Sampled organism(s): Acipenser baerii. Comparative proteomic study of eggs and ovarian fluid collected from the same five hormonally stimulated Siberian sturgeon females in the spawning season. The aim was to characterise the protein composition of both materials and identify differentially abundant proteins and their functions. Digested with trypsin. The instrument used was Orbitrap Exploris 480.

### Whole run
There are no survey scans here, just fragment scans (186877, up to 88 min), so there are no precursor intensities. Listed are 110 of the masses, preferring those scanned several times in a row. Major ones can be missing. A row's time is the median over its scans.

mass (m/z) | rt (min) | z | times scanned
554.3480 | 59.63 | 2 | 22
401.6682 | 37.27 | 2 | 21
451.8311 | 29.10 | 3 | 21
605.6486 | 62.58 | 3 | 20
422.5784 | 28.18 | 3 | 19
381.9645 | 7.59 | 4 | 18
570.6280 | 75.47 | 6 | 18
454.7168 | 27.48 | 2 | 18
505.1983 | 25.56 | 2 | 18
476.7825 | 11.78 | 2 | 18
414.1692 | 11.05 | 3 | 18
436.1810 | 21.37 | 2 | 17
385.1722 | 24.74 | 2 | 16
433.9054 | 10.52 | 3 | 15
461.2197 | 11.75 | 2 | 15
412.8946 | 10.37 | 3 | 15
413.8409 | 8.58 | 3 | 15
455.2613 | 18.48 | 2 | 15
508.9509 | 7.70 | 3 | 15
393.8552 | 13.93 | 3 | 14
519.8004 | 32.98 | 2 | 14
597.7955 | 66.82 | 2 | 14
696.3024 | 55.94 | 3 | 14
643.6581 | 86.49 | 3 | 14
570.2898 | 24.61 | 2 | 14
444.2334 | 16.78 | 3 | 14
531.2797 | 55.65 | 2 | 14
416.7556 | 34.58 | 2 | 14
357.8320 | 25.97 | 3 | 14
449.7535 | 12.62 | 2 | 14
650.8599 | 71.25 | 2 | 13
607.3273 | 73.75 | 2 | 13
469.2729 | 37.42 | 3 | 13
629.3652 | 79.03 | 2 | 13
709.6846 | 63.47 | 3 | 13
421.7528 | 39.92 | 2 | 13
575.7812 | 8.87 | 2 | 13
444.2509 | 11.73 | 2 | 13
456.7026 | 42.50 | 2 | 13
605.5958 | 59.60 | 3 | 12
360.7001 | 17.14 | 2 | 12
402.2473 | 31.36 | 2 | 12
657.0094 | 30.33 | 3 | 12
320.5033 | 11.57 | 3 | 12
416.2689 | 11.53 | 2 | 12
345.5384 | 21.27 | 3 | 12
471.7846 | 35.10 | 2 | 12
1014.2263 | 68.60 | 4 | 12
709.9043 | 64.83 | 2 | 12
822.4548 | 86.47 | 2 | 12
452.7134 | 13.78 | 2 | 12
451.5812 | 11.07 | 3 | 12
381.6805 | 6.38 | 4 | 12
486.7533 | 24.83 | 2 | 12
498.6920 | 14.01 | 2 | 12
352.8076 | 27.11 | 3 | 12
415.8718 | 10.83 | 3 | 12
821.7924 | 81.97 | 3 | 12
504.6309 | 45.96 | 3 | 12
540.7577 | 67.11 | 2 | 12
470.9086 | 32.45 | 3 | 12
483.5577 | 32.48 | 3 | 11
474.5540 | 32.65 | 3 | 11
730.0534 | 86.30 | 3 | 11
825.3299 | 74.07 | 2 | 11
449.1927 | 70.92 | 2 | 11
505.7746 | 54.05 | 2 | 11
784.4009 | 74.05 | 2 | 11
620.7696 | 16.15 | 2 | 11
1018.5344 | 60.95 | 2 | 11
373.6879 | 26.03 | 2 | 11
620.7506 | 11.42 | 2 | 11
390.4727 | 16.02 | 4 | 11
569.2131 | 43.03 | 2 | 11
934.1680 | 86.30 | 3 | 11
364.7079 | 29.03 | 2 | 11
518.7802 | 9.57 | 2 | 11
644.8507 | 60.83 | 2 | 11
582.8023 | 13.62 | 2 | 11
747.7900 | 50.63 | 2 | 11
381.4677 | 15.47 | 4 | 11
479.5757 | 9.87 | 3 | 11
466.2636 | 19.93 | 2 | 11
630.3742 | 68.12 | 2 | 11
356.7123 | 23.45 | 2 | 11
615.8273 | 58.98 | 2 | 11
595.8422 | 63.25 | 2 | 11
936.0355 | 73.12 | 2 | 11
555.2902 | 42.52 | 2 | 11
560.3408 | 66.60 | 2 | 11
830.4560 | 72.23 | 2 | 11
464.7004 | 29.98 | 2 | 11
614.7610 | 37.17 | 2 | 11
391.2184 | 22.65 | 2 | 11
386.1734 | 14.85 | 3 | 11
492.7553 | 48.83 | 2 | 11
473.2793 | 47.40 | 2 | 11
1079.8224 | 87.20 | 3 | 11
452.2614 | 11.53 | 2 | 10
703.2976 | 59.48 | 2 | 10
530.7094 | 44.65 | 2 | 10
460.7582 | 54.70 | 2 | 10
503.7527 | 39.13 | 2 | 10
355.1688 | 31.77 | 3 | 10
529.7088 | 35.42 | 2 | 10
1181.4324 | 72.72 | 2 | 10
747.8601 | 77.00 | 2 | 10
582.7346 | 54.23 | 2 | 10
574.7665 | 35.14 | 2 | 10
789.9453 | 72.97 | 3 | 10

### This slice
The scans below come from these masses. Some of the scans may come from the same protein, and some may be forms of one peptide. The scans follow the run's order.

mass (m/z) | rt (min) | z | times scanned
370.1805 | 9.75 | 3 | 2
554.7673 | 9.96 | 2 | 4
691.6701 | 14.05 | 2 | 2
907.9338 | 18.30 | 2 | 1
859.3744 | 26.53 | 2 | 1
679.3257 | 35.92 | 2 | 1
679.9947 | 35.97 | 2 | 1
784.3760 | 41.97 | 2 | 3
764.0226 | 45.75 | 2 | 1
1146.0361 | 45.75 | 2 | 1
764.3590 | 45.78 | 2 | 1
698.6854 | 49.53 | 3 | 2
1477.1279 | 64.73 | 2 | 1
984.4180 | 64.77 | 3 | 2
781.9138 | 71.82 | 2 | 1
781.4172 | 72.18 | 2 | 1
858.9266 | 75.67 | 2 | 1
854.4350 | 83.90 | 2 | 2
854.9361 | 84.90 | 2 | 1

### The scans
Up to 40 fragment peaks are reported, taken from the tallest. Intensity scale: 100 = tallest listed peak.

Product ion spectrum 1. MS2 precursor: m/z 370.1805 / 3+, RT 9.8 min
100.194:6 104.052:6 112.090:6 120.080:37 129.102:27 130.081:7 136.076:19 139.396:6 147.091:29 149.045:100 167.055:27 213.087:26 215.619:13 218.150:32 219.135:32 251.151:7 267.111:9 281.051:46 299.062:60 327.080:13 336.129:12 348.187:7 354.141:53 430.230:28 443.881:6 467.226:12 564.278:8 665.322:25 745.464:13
Putative peptide: SEHIPDPDAK [99%]
From: Calreticulin (EOD39_7795, A0A444U5Q0, Acipenser ruthenus)
Peak annotations:
100.194 6 n/a
104.052 6 n/a
112.090 6 n/a
120.080 37 n/a
129.102 27 y1-18
130.081 7 n/a
136.076 19 n/a
139.396 6 n/a
147.091 29 n/a
149.045 100 n/a
167.055 27 n/a
213.087 26 n/a
215.619 13 y4^2
218.150 32 y2
219.135 32 n/a
251.151 7 n/a
267.111 9 n/a
281.051 46 n/a
299.062 60 n/a
327.080 13 n/a
336.129 12 b3-18
348.187 7 n/a
354.141 53 b3
430.230 28 y4
443.881 6 n/a
467.226 12 b4
564.278 8 b5
665.322 25 n/a
745.464 13 n/a

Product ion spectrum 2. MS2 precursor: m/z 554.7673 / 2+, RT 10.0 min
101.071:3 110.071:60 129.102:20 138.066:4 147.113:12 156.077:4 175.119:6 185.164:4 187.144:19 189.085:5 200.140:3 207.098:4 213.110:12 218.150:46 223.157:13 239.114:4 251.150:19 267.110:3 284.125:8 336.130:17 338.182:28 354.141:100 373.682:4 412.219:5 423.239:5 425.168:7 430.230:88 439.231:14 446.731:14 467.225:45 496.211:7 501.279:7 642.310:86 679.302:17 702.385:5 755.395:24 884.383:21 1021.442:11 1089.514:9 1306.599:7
Same neutral mass as scan 1, at another charge and at about the same time. The peaks in common include scan 1's b3, b4, y2 and y4.
Putative peptide: SEHIPDPDAK [99%]
From: Calreticulin (EOD39_7795, A0A444U5Q0, Acipenser ruthenus)
Peak annotations:
101.071 3 n/a
110.071 60 imm. H
129.102 20 y1-18
138.066 4 n/a
147.113 12 y1
156.077 4 n/a
175.119 6 n/a
185.164 4 n/a
187.144 19 n/a
189.085 5 a2
200.140 3 y2-18
207.098 4 n/a
213.110 12 n/a
218.150 46 y2
223.157 13 int. HI-28
239.114 4 int. EH-28
251.150 19 int. HI
267.110 3 int. EH
284.125 8 int. PDA
336.130 17 b3-18
338.182 28 n/a
354.141 100 b3
373.682 4 n/a
412.219 5 y4-18
423.239 5 n/a
425.168 7 int. PDPD
430.230 88 y4
439.231 14 a4
446.731 14 y8^2
467.225 45 b4
496.211 7 n/a
501.279 7 n/a
642.310 86 y6
679.302 17 b6
702.385 5 n/a
755.395 24 y7
884.383 21 n/a
1021.442 11 n/a
1089.514 9 n/a
1306.599 7 n/a

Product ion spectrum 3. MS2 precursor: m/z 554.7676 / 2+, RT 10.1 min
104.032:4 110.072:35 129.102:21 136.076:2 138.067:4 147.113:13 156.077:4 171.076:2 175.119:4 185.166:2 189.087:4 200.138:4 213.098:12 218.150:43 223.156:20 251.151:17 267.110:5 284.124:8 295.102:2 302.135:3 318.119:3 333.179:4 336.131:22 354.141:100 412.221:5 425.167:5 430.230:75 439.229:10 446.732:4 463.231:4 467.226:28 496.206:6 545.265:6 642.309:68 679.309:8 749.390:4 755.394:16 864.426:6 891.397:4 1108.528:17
Same precursor as scan 2 and at about the same time. The peaks in common include scan 2's b4, b6, y1, y2, y4, y6, y7 and y8^2.
Putative peptide: SEHIPDPDAK [99%]
From: Calreticulin (EOD39_7795, A0A444U5Q0, Acipenser ruthenus)
Peak annotations:
104.032 4 n/a
110.072 35 imm. H
129.102 21 y1-18
136.076 2 n/a
138.067 4 n/a
147.113 13 y1
156.077 4 n/a
171.076 2 n/a
175.119 4 n/a
185.166 2 n/a
189.087 4 a2
200.138 4 y2-18
213.098 12 n/a
218.150 43 y2
223.156 20 int. HI-28
251.151 17 int. HI
267.110 5 int. EH
284.124 8 int. PDA
295.102 2 n/a
302.135 3 n/a
318.119 3 n/a
333.179 4 y3
336.131 22 b3-18
354.141 100 b3
412.221 5 y4-18
425.167 5 int. PDPD
430.230 75 y4
439.229 10 a4
446.732 4 y8^2
463.231 4 int. HIPD
467.226 28 b4
496.206 6 int. PDPDA
545.265 6 y5
642.309 68 y6
679.309 8 b6
749.390 4 n/a
755.394 16 y7
864.426 6 n/a
891.397 4 b8
1108.528 17 parent

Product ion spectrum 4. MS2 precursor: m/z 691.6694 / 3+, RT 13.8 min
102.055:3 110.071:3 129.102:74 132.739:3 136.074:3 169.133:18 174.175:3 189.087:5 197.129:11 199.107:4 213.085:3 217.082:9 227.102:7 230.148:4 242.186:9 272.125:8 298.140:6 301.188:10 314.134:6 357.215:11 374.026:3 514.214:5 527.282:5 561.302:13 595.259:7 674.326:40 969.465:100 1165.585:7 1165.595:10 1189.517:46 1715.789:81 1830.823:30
Putative peptide: IKDPEATKPDDWDEREK picked at isotope +1 [90%]
From: Calreticulin (EOD39_7795, A0A444U5Q0, Acipenser ruthenus)
Peak annotations:
102.055 3 imm. E
110.071 3 n/a
129.102 74 y1-18
132.739 3 n/a
136.074 3 n/a
169.133 18 n/a
174.175 3 n/a
189.087 5 n/a
197.129 11 n/a
199.107 4 n/a
213.085 3 n/a
217.082 9 n/a
227.102 7 n/a
230.148 4 n/a
242.186 9 b2
272.125 8 n/a
298.140 6 int. PEA
301.188 10 int. ATK
314.134 6 n/a
357.215 11 b3
374.026 3 n/a
514.214 5 n/a
527.282 5 int. PEATK
561.302 13 y4
595.259 7 y9^2
674.326 40 n/a
969.465 100 n/a
1165.585 7 n/a
1165.595 10 n/a
1189.517 46 y9
1715.789 81 y14
1830.823 30 y15

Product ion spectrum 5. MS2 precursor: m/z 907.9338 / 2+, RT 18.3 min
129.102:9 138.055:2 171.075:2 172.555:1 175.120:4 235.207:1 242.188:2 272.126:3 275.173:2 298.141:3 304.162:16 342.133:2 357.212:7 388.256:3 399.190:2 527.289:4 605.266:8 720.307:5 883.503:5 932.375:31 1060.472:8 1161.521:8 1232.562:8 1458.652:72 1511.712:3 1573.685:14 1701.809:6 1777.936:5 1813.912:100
Putative peptide: IKDPEATKPDDWDER [99%]
From: Calreticulin (EOD39_7795, A0A444U5Q0, Acipenser ruthenus)
Peak annotations:
129.102 9 n/a
138.055 2 n/a
171.075 2 n/a
172.555 1 n/a
175.120 4 y1
235.207 1 n/a
242.188 2 b2
272.126 3 n/a
275.173 2 n/a
298.141 3 int. PEA
304.162 16 y2
342.133 2 int. DPE
357.212 7 b3
388.256 3 n/a
399.190 2 int. PEAT
527.289 4 int. PEATK
605.266 8 y4
720.307 5 y5
883.503 5 b8
932.375 31 y7
1060.472 8 y8
1161.521 8 y9
1232.562 8 y10
1458.652 72 y12
1511.712 3 b13
1573.685 14 y13
1701.809 6 n/a
1777.936 5 n/a
1813.912 100 n/a

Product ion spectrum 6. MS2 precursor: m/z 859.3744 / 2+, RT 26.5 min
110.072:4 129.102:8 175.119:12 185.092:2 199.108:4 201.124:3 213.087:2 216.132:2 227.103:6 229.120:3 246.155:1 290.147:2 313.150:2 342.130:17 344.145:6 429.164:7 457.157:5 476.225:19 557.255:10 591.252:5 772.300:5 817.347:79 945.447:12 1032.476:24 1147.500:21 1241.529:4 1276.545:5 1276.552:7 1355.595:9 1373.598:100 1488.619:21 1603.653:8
Putative peptide: IDDPEDSKPEDWDR picked at isotope +1 [99%]
From: Calreticulin (EOD39_7795, A0A444U5Q0, Acipenser ruthenus)
Peak annotations:
110.072 4 n/a
129.102 8 n/a
175.119 12 y1
185.092 2 int. DP-28
199.108 4 int. PE-28
201.124 3 a2
213.087 2 int. DP
216.132 2 int. SK
227.103 6 int. PE
229.120 3 b2
246.155 1 n/a
290.147 2 y2
313.150 2 n/a
342.130 17 int. DPE
344.145 6 b3
429.164 7 int. PEDS
457.157 5 int. DDPE
476.225 19 y3
557.255 10 int. PEDSK
591.252 5 y4
772.300 5 b7
817.347 79 y6
945.447 12 y7
1032.476 24 y8
1147.500 21 y9
1241.529 4 b11
1276.545 5 y10
1276.552 7 n/a
1355.595 9 y11-18
1373.598 100 y11
1488.619 21 y12
1603.653 8 y13

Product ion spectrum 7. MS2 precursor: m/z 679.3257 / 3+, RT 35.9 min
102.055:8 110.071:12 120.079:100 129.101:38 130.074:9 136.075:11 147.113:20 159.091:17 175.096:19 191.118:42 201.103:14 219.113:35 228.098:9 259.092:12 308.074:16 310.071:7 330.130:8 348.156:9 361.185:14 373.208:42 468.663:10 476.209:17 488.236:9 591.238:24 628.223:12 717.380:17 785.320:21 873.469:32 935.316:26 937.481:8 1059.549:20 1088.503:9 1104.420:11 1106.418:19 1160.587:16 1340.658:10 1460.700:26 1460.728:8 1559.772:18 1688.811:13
Putative peptide: FAEEVGNETWGVTKDPEK [99%]
From: Calreticulin (EOD39_7795, A0A444U5Q0, Acipenser ruthenus)
Peak annotations:
102.055 8 imm. E
110.071 12 n/a
120.079 100 imm. F
129.101 38 y1-18
130.074 9 n/a
136.075 11 n/a
147.113 20 y1
159.091 17 imm. W
175.096 19 n/a
191.118 42 a2
201.103 14 b2-18
219.113 35 b2
228.098 9 n/a
259.092 12 int. EE
308.074 16 n/a
310.071 7 n/a
330.130 8 int. AEE
348.156 9 b3
361.185 14 n/a
373.208 42 y3
468.663 10 n/a
476.209 17 n/a
488.236 9 y4
591.238 24 n/a
628.223 12 n/a
717.380 17 y6
785.320 21 n/a
873.469 32 y8
935.316 26 n/a
937.481 8 n/a
1059.549 20 y9
1088.503 9 n/a
1104.420 11 n/a
1106.418 19 n/a
1160.587 16 y10
1340.658 10 n/a
1460.700 26 y13
1460.728 8 n/a
1559.772 18 y14
1688.811 13 y15

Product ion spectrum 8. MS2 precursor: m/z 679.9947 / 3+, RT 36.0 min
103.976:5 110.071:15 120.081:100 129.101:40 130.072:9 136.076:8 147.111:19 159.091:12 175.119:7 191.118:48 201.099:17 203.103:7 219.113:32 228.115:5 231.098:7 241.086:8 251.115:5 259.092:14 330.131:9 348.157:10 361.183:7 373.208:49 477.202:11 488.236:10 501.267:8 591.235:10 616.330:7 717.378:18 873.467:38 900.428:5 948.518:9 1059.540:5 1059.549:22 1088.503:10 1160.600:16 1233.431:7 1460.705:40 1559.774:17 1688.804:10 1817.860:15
Putative peptide: FAEEVGNETWGVTKDPEK picked at isotope +2 [99%]
From: Calreticulin (EOD39_7795, A0A444U5Q0, Acipenser ruthenus)
Peak annotations:
103.976 5 n/a
110.071 15 n/a
120.081 100 imm. F
129.101 40 y1-18
130.072 9 n/a
136.076 8 n/a
147.111 19 y1
159.091 12 imm. W
175.119 7 n/a
191.118 48 a2
201.099 17 b2-18
203.103 7 int. ET-28
219.113 32 b2
228.115 5 n/a
231.098 7 int. ET
241.086 8 n/a
251.115 5 n/a
259.092 14 int. EE
330.131 9 int. AEE
348.157 10 b3
361.183 7 n/a
373.208 49 y3
477.202 11 b4
488.236 10 y4
501.267 8 n/a
591.235 10 n/a
616.330 7 y5
717.378 18 y6
873.467 38 y8
900.428 5 y16-18^2
948.518 9 n/a
1059.540 5 n/a
1059.549 22 y9
1088.503 10 n/a
1160.600 16 y10
1233.431 7 n/a
1460.705 40 y13
1559.774 17 y14
1688.804 10 y15
1817.860 15 y16

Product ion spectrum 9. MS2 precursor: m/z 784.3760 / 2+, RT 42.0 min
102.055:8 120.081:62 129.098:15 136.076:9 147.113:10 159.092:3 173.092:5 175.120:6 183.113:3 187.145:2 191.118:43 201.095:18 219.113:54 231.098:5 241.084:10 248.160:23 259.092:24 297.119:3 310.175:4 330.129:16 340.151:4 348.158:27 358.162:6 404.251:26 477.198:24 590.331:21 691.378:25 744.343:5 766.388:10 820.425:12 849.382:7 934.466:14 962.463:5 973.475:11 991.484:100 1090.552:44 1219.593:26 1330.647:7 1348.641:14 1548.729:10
Putative peptide: FAEEVGNETWGVTK picked at isotope +1 [99%]
From: Calreticulin (EOD39_7795, A0A444U5Q0, Acipenser ruthenus)
Peak annotations:
102.055 8 imm. E
120.081 62 imm. F
129.098 15 n/a
136.076 9 n/a
147.113 10 y1
159.092 3 imm. W
173.092 5 n/a
175.120 6 n/a
183.113 3 n/a
187.145 2 n/a
191.118 43 a2
201.095 18 n/a
219.113 54 b2
231.098 5 int. ET
241.084 10 int. EE-18
248.160 23 y2
259.092 24 int. EE
297.119 3 n/a
310.175 4 n/a
330.129 16 int. AEE
340.151 4 int. EEV-18
348.158 27 b3
358.162 6 int. EEV
404.251 26 y4
477.198 24 b4
590.331 21 y5
691.378 25 y6
744.343 5 n/a
766.388 10 n/a
820.425 12 y7
849.382 7 n/a
934.466 14 y8
962.463 5 n/a
973.475 11 y9-18
991.484 100 y9
1090.552 44 y10
1219.593 26 y11
1330.647 7 n/a
1348.641 14 y12
1548.729 10 n/a

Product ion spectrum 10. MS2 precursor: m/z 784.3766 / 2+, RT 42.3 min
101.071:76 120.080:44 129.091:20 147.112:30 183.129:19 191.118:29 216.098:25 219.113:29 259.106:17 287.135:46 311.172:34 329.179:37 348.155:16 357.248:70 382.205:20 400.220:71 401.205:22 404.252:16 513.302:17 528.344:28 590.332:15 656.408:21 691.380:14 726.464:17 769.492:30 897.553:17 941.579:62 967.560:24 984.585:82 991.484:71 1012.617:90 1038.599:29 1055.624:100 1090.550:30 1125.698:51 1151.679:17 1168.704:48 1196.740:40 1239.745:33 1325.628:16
Putative peptide: FAEEVGNETWGVTK picked at isotope +1 [99%]
From: Calreticulin (EOD39_7795, A0A444U5Q0, Acipenser ruthenus)
Peak annotations:
101.071 76 n/a
120.080 44 imm. F
129.091 20 n/a
147.112 30 y1
183.129 19 n/a
191.118 29 a2
216.098 25 n/a
219.113 29 b2
259.106 17 n/a
287.135 46 n/a
311.172 34 n/a
329.179 37 n/a
348.155 16 b3
357.248 70 n/a
382.205 20 n/a
400.220 71 n/a
401.205 22 n/a
404.252 16 y4
513.302 17 n/a
528.344 28 n/a
590.332 15 y5
656.408 21 n/a
691.380 14 y6
726.464 17 n/a
769.492 30 n/a
897.553 17 n/a
941.579 62 n/a
967.560 24 n/a
984.585 82 n/a
991.484 71 y9
1012.617 90 n/a
1038.599 29 n/a
1055.624 100 n/a
1090.550 30 y10
1125.698 51 n/a
1151.679 17 n/a
1168.704 48 n/a
1196.740 40 n/a
1239.745 33 n/a
1325.628 16 n/a

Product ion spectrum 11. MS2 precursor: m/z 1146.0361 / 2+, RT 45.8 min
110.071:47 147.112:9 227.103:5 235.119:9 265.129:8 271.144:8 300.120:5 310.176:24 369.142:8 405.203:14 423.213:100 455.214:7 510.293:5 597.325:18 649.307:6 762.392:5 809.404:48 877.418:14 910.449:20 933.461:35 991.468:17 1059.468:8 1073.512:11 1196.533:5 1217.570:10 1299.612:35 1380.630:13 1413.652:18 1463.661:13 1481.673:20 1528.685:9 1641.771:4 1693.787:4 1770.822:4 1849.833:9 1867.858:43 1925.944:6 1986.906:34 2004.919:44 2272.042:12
Putative peptide: WVHPEIDNPEYTPDSSIYK picked at isotope +1 [99%]
From: Calreticulin (EOD39_7795, A0A444U5Q0, Acipenser ruthenus)
Peak annotations:
110.071 47 imm. H
147.112 9 y1
227.103 5 int. PE
235.119 9 int. HP
265.129 8 n/a
271.144 8 n/a
300.120 5 int. PDS
310.176 24 y2
369.142 8 n/a
405.203 14 b3-18
423.213 100 b3
455.214 7 int. PEID
510.293 5 y4
597.325 18 y5
649.307 6 b5
762.392 5 b6
809.404 48 y7
877.418 14 b7
910.449 20 y8
933.461 35 n/a
991.468 17 b8
1059.468 8 n/a
1073.512 11 y9
1196.533 5 n/a
1217.570 10 b10
1299.612 35 y11
1380.630 13 b11
1413.652 18 y12
1463.661 13 b12-18
1481.673 20 b12
1528.685 9 y13
1641.771 4 y14
1693.787 4 n/a
1770.822 4 y15
1849.833 9 b16-18
1867.858 43 y16
1925.944 6 n/a
1986.906 34 y17-18
2004.919 44 y17
2272.042 12 n/a

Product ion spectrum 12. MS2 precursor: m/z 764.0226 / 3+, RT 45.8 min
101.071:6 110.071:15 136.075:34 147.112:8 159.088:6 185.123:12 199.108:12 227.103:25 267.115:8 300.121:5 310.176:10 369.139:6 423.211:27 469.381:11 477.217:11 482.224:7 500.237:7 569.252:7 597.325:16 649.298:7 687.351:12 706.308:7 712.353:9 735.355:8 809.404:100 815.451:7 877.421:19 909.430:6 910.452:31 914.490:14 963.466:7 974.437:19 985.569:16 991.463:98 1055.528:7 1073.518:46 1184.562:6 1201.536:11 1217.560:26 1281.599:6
Putative peptide: WVHPEIDNPEYTPDSSIYK [90%]
From: Calreticulin (EOD39_7795, A0A444U5Q0, Acipenser ruthenus)
Peak annotations:
101.071 6 n/a
110.071 15 imm. H
136.075 34 imm. Y
147.112 8 y1
159.088 6 n/a
185.123 12 n/a
199.108 12 int. TP
227.103 25 int. PE
267.115 8 n/a
300.121 5 int. PDS
310.176 10 y2
369.139 6 n/a
423.211 27 b3
469.381 11 n/a
477.217 11 n/a
482.224 7 n/a
500.237 7 int. PDSSI
569.252 7 n/a
597.325 16 y5
649.298 7 n/a
687.351 12 n/a
706.308 7 n/a
712.353 9 y6
735.355 8 n/a
809.404 100 y7
815.451 7 n/a
877.421 19 b7
909.430 6 n/a
910.452 31 y8
914.490 14 n/a
963.466 7 a8
974.437 19 b8-17
985.569 16 n/a
991.463 98 b8
1055.528 7 n/a
1073.518 46 y9
1184.562 6 n/a
1201.536 11 n/a
1217.560 26 b10
1281.599 6 y11-18

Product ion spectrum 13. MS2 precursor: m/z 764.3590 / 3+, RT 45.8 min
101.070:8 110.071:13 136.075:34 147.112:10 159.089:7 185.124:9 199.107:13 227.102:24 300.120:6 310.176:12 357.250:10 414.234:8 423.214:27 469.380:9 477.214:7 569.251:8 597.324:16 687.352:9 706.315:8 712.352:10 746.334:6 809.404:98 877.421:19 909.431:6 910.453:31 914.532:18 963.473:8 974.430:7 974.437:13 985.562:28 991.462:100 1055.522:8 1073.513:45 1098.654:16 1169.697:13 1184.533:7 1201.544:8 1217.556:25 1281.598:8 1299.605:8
Putative peptide: WVHPEIDNPEYTPDSSIYK picked at isotope +1 [99%]
From: Calreticulin (EOD39_7795, A0A444U5Q0, Acipenser ruthenus)
Peak annotations:
101.070 8 n/a
110.071 13 imm. H
136.075 34 imm. Y
147.112 10 y1
159.089 7 imm. W
185.124 9 n/a
199.107 13 int. TP
227.102 24 int. PE
300.120 6 int. PDS
310.176 12 y2
357.250 10 n/a
414.234 8 n/a
423.214 27 b3
469.380 9 n/a
477.214 7 n/a
569.251 8 n/a
597.324 16 y5
687.352 9 n/a
706.315 8 n/a
712.352 10 y6
746.334 6 n/a
809.404 98 y7
877.421 19 b7
909.431 6 n/a
910.453 31 y8
914.532 18 n/a
963.473 8 a8
974.430 7 n/a
974.437 13 b8-17
985.562 28 n/a
991.462 100 b8
1055.522 8 n/a
1073.513 45 y9
1098.654 16 n/a
1169.697 13 n/a
1184.533 7 n/a
1201.544 8 n/a
1217.556 25 b10
1281.598 8 y11-18
1299.605 8 y11

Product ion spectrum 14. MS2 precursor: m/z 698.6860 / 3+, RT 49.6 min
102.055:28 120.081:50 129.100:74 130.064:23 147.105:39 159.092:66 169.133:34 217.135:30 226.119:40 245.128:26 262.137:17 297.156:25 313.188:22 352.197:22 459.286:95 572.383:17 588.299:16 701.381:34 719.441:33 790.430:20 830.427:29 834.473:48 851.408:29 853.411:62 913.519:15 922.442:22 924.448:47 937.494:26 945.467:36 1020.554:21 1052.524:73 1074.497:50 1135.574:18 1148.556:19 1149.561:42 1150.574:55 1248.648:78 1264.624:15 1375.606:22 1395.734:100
Putative peptide: KVESGSLEEDWDFLPSKK [99%]
From: Calreticulin (EOD39_7795, A0A444U5Q0, Acipenser ruthenus)
Peak annotations:
102.055 28 imm. E
120.081 50 imm. F
129.100 74 n/a
130.064 23 n/a
147.105 39 n/a
159.092 66 imm. W
169.133 34 n/a
217.135 30 n/a
226.119 40 n/a
245.128 26 n/a
262.137 17 n/a
297.156 25 n/a
313.188 22 int. PSK
352.197 22 n/a
459.286 95 n/a
572.383 17 y5
588.299 16 b6
701.381 34 b7
719.441 33 y6
790.430 20 n/a
830.427 29 b8
834.473 48 y7
851.408 29 n/a
853.411 62 n/a
913.519 15 n/a
922.442 22 n/a
924.448 47 n/a
937.494 26 n/a
945.467 36 n/a
1020.554 21 y8
1052.524 73 n/a
1074.497 50 b10
1135.574 18 y9
1148.556 19 n/a
1149.561 42 n/a
1150.574 55 n/a
1248.648 78 n/a
1264.624 15 y10
1375.606 22 b12
1395.734 100 n/a

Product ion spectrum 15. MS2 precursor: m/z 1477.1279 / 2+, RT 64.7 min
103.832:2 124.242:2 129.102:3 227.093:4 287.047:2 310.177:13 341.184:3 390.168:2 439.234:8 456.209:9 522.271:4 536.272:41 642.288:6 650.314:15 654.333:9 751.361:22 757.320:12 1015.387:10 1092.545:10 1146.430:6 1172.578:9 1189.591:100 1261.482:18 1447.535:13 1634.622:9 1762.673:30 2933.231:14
Putative peptide: KPDDWDEEMDGEWEPPMITNPEYK picked at isotope +2 [99%]
From: Calreticulin (EOD39_7795, A0A444U5Q0, Acipenser ruthenus)
Peak annotations:
103.832 2 n/a
124.242 2 n/a
129.102 3 y1-18
227.093 4 n/a
287.047 2 n/a
310.177 13 y2
341.184 3 b3
390.168 2 int. PEY
439.234 8 int. PPMI
456.209 9 b4
522.271 4 n/a
536.272 41 y4
642.288 6 b5
650.314 15 y5
654.333 9 int. PPMITN
751.361 22 y6
757.320 12 b6
1015.387 10 b8
1092.545 10 y9
1146.430 6 b9
1172.578 9 y10-17
1189.591 100 y10
1261.482 18 b10
1447.535 13 b12
1634.622 9 n/a
1762.673 30 b14
2933.231 14 n/a

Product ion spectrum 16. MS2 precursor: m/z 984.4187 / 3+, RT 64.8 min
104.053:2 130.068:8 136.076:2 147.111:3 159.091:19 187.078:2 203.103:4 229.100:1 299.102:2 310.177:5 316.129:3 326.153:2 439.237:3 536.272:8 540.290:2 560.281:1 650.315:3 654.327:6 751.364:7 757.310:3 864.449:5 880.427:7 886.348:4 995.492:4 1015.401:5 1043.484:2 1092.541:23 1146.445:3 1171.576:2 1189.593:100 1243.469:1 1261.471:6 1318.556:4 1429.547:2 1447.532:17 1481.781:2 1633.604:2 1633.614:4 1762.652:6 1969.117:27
Putative peptide: KPDDWDEEMDGEWEPPMITNPEYK [99%]
From: Calreticulin (EOD39_7795, A0A444U5Q0, Acipenser ruthenus)
Peak annotations:
104.053 2 imm. M
130.068 8 n/a
136.076 2 imm. Y
147.111 3 y1
159.091 19 imm. W
187.078 2 n/a
203.103 4 n/a
229.100 1 int. PM
299.102 2 n/a
310.177 5 y2
316.129 3 int. EW
326.153 2 int. PPM
439.237 3 int. PPMI
536.272 8 y4
540.290 2 n/a
560.281 1 n/a
650.315 3 y5
654.327 6 int. PPMITN
751.364 7 y6
757.310 3 b6
864.449 5 y7
880.427 7 n/a
886.348 4 n/a
995.492 4 y8
1015.401 5 b8
1043.484 2 n/a
1092.541 23 y9
1146.445 3 b9
1171.576 2 y10-18
1189.593 100 y10
1243.469 1 b10-18
1261.471 6 b10
1318.556 4 n/a
1429.547 2 n/a
1447.532 17 b12
1481.781 2 n/a
1633.604 2 n/a
1633.614 4 b13
1762.652 6 b14
1969.117 27 n/a

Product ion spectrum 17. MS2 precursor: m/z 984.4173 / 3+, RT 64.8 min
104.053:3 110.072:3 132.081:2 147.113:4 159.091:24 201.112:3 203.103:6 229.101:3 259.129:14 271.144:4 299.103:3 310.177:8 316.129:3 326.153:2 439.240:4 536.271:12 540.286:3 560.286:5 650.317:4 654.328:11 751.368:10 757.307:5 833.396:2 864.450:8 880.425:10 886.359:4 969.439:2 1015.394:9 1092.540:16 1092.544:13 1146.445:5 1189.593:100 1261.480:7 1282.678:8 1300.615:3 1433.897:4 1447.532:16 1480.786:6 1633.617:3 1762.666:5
The same precursor as scan 16 and at about the same time. Shared peaks include that scan's y1, y2, y4, y5, y6, y7, y9 and y10.
Putative peptide: KPDDWDEEMDGEWEPPMITNPEYK [99%]
From: Calreticulin (EOD39_7795, A0A444U5Q0, Acipenser ruthenus)
Peak annotations:
104.053 3 imm. M
110.072 3 n/a
132.081 2 n/a
147.113 4 y1
159.091 24 imm. W
201.112 3 n/a
203.103 6 n/a
229.101 3 int. PM
259.129 14 n/a
271.144 4 n/a
299.103 3 n/a
310.177 8 y2
316.129 3 int. EW
326.153 2 int. PPM
439.240 4 int. PPMI
536.271 12 y4
540.286 3 int. PPMIT
560.286 5 n/a
650.317 4 y5
654.328 11 int. PPMITN
751.368 10 y6
757.307 5 b6
833.396 2 n/a
864.450 8 y7
880.425 10 n/a
886.359 4 b7
969.439 2 n/a
1015.394 9 b8
1092.540 16 y9
1092.544 13 n/a
1146.445 5 b9
1189.593 100 y10
1261.480 7 b10
1282.678 8 n/a
1300.615 3 y11-18
1433.897 4 n/a
1447.532 16 b12
1480.786 6 n/a
1633.617 3 b13
1762.666 5 b14

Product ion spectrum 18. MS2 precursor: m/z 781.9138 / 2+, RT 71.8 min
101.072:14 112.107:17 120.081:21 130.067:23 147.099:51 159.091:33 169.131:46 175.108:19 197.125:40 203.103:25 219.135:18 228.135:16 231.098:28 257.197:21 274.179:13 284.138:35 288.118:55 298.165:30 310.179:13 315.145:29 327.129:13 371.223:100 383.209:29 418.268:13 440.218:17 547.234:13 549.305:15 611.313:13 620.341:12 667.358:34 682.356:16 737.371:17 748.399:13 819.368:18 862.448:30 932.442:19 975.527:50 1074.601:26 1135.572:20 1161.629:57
Putative peptide: TEGLSVLNQAMSAIK picked at isotope +1 [99%]
From: Eukaryotic translation initiation factor 2 subunit 1 (EOD39_14192, A0A662YMG6, Acipenser ruthenus)
Peak annotations:
101.072 14 imm. Q
112.107 17 n/a
120.081 21 n/a
130.067 23 n/a
147.099 51 n/a
159.091 33 n/a
169.131 46 n/a
175.108 19 n/a
197.125 40 n/a
203.103 25 a2
219.135 18 n/a
228.135 16 n/a
231.098 28 b2
257.197 21 n/a
274.179 13 n/a
284.138 35 n/a
288.118 55 b3
298.165 30 n/a
310.179 13 n/a
315.145 29 n/a
327.129 13 n/a
371.223 100 n/a
383.209 29 n/a
418.268 13 y4
440.218 17 n/a
547.234 13 n/a
549.305 15 y5
611.313 13 n/a
620.341 12 y6
667.358 34 n/a
682.356 16 n/a
737.371 17 n/a
748.399 13 y7
819.368 18 n/a
862.448 30 y8
932.442 19 n/a
975.527 50 y9
1074.601 26 y10
1135.572 20 n/a
1161.629 57 y11

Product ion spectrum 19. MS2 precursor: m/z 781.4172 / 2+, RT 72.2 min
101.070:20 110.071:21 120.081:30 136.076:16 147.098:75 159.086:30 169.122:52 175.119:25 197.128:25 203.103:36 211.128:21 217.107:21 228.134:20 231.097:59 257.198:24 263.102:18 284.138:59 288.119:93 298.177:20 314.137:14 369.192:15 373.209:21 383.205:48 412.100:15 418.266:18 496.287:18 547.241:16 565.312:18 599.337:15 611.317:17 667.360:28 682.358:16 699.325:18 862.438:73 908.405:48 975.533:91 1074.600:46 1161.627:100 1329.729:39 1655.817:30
Putative peptide: TEGLSVLNQAMSAIK [99%]
From: Eukaryotic translation initiation factor 2 subunit 1 (EOD39_14192, A0A662YMG6, Acipenser ruthenus)
Peak annotations:
101.070 20 imm. Q
110.071 21 n/a
120.081 30 n/a
136.076 16 n/a
147.098 75 n/a
159.086 30 n/a
169.122 52 n/a
175.119 25 n/a
197.128 25 n/a
203.103 36 a2
211.128 21 n/a
217.107 21 n/a
228.134 20 n/a
231.097 59 b2
257.198 24 n/a
263.102 18 n/a
284.138 59 n/a
288.119 93 b3
298.177 20 n/a
314.137 14 n/a
369.192 15 n/a
373.209 21 n/a
383.205 48 n/a
412.100 15 n/a
418.266 18 y4
496.287 18 n/a
547.241 16 n/a
565.312 18 n/a
599.337 15 n/a
611.317 17 n/a
667.360 28 n/a
682.358 16 n/a
699.325 18 n/a
862.438 73 y8
908.405 48 n/a
975.533 91 y9
1074.600 46 y10
1161.627 100 y11
1329.729 39 n/a
1655.817 30 n/a

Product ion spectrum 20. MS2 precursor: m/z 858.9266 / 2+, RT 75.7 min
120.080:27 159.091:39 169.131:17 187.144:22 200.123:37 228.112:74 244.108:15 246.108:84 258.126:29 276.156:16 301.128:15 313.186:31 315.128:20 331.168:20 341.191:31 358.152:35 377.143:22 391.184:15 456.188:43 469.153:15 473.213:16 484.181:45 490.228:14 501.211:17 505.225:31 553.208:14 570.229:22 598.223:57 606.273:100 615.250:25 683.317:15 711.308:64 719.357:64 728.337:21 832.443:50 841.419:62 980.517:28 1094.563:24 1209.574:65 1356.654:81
Putative peptide: SGTIFDN[+0.9840]FLITNDEK picked at isotope +2 [80%]; else SGTIFDNFLITNDEK picked at isotope +3 [10%]
A deamidated peptide is hard to tell from a heavier isotope of the unmodified one.
From: Calreticulin (EOD39_7795, A0A444U5Q0, Acipenser ruthenus)
Peak annotations (best match):
120.080 27 imm. F
159.091 39 n/a
169.131 17 n/a
187.144 22 n/a
200.123 37 n/a
228.112 74 n/a
244.108 15 n/a
246.108 84 b3
258.126 29 n/a
276.156 16 y2
301.128 15 n/a
313.186 31 n/a
315.128 20 n/a
331.168 20 n/a
341.191 31 n/a
358.152 35 n/a
377.143 22 n/a
391.184 15 y3
456.188 43 n/a
469.153 15 n/a
473.213 16 n/a
484.181 45 n/a
490.228 14 n/a
501.211 17 n/a
505.225 31 y4
553.208 14 n/a
570.229 22 n/a
598.223 57 n/a
606.273 100 y5
615.250 25 n/a
683.317 15 n/a
711.308 64 n/a
719.357 64 y6
728.337 21 n/a
832.443 50 y7
841.419 62 n/a
980.517 28 n/a
1094.563 24 n/a
1209.574 65 y10
1356.654 81 n/a

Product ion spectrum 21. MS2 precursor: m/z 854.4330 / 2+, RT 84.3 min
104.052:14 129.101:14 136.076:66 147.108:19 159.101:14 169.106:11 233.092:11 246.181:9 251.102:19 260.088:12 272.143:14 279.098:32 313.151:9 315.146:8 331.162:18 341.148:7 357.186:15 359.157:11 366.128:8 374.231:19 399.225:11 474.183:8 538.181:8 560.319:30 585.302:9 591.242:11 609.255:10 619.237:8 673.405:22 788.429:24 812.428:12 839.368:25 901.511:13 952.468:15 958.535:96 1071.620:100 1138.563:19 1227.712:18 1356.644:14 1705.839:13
Putative peptide: YDSN[+0.9840]GVLGLDLWQVK [90%]
From: Calreticulin (EOD39_7795, A0A444U5Q0, Acipenser ruthenus)
Peak annotations:
104.052 14 n/a
129.101 14 y1-18
136.076 66 imm. Y
147.108 19 n/a
159.101 14 n/a
169.106 11 n/a
233.092 11 n/a
246.181 9 y2
251.102 19 a2
260.088 12 int. SN[+0.9840]G
272.143 14 n/a
279.098 32 b2
313.151 9 n/a
315.146 8 int. WQ
331.162 18 n/a
341.148 7 n/a
357.186 15 n/a
359.157 11 int. SN[+0.9840]GV
366.128 8 b3
374.231 19 n/a
399.225 11 int. LGLD
474.183 8 n/a
538.181 8 b5
560.319 30 y4
585.302 9 n/a
591.242 11 n/a
609.255 10 n/a
619.237 8 b6-18
673.405 22 y5
788.429 24 y6
812.428 12 n/a
839.368 25 n/a
901.511 13 y7
952.468 15 n/a
958.535 96 y8
1071.620 100 y9
1138.563 19 n/a
1227.712 18 y11
1356.644 14 n/a
1705.839 13 n/a

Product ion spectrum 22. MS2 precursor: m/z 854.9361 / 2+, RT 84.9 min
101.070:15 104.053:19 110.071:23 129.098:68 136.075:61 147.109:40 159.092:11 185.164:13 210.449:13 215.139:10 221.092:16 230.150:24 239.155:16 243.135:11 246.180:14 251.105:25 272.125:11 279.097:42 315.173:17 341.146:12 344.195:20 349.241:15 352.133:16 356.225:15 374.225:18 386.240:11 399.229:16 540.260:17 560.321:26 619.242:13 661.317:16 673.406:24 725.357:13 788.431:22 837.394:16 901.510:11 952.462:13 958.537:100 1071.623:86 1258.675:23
Putative peptide: YDSN[+0.9840]GVLGLDLWQVK picked at isotope +1 [90%]
From: Calreticulin (EOD39_7795, A0A444U5Q0, Acipenser ruthenus)
Peak annotations:
101.070 15 imm. Q
104.053 19 n/a
110.071 23 n/a
129.098 68 n/a
136.075 61 imm. Y
147.109 40 n/a
159.092 11 imm. W
185.164 13 n/a
210.449 13 n/a
215.139 10 n/a
221.092 16 n/a
230.150 24 n/a
239.155 16 n/a
243.135 11 n/a
246.180 14 y2
251.105 25 a2
272.125 11 int. N[+0.9840]GV
279.097 42 b2
315.173 17 n/a
341.146 12 n/a
344.195 20 n/a
349.241 15 n/a
352.133 16 n/a
356.225 15 n/a
374.225 18 n/a
386.240 11 n/a
399.229 16 n/a
540.260 17 n/a
560.321 26 y4
619.242 13 b6-18
661.317 16 n/a
673.406 24 y5
725.357 13 n/a
788.431 22 y6
837.394 16 n/a
901.510 11 y7
952.462 13 n/a
958.537 100 y8
1071.623 86 y9
1258.675 23 n/a

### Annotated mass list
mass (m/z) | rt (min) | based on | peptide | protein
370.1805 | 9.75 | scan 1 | SEHIPDPDAK | Calreticulin (A0A444U5Q0)
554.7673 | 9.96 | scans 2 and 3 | SEHIPDPDAK | Calreticulin (A0A444U5Q0)
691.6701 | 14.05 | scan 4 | IKDPEATKPDDWDEREK picked at isotope +1 | Calreticulin (A0A444U5Q0)
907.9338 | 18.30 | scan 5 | IKDPEATKPDDWDER | Calreticulin (A0A444U5Q0)
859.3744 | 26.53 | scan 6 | IDDPEDSKPEDWDR picked at isotope +1 | Calreticulin (A0A444U5Q0)
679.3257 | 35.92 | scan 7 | FAEEVGNETWGVTKDPEK | Calreticulin (A0A444U5Q0)
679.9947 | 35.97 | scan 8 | FAEEVGNETWGVTKDPEK picked at isotope +2 | Calreticulin (A0A444U5Q0)
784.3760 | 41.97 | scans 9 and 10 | FAEEVGNETWGVTK picked at isotope +1 | Calreticulin (A0A444U5Q0)
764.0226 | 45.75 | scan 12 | WVHPEIDNPEYTPDSSIYK | Calreticulin (A0A444U5Q0)
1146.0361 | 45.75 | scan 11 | WVHPEIDNPEYTPDSSIYK picked at isotope +1 | Calreticulin (A0A444U5Q0)
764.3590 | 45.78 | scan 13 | WVHPEIDNPEYTPDSSIYK picked at isotope +1 | Calreticulin (A0A444U5Q0)
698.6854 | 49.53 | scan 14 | KVESGSLEEDWDFLPSKK | Calreticulin (A0A444U5Q0)
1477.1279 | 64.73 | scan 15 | KPDDWDEEMDGEWEPPMITNPEYK picked at isotope +2 | Calreticulin (A0A444U5Q0)
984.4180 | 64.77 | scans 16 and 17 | KPDDWDEEMDGEWEPPMITNPEYK | Calreticulin (A0A444U5Q0)
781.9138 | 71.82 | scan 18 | TEGLSVLNQAMSAIK picked at isotope +1 | Eukaryotic translation initiation factor 2 subunit 1 (A0A662YMG6)
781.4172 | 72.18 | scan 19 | TEGLSVLNQAMSAIK | Eukaryotic translation initiation factor 2 subunit 1 (A0A662YMG6)
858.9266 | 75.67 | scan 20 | SGTIFDN[+0.9840]FLITNDEK picked at isotope +2 (uncertain) | Calreticulin (A0A444U5Q0)
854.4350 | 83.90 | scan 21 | YDSN[+0.9840]GVLGLDLWQVK | Calreticulin (A0A444U5Q0)
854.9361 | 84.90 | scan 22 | YDSN[+0.9840]GVLGLDLWQVK picked at isotope +1 | Calreticulin (A0A444U5Q0)

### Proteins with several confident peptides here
- Scans 1, 2, 3, 4, 5, 6, 7, 8, 9, 10, 11, 12, 13, 14, 15, 16, 17, 20, 21 and 22: 11 peptides of Calreticulin (EOD39_7795, A0A444U5Q0, Acipenser ruthenus). These scans cover residues 188-270 and 287-353 of its 414 residues.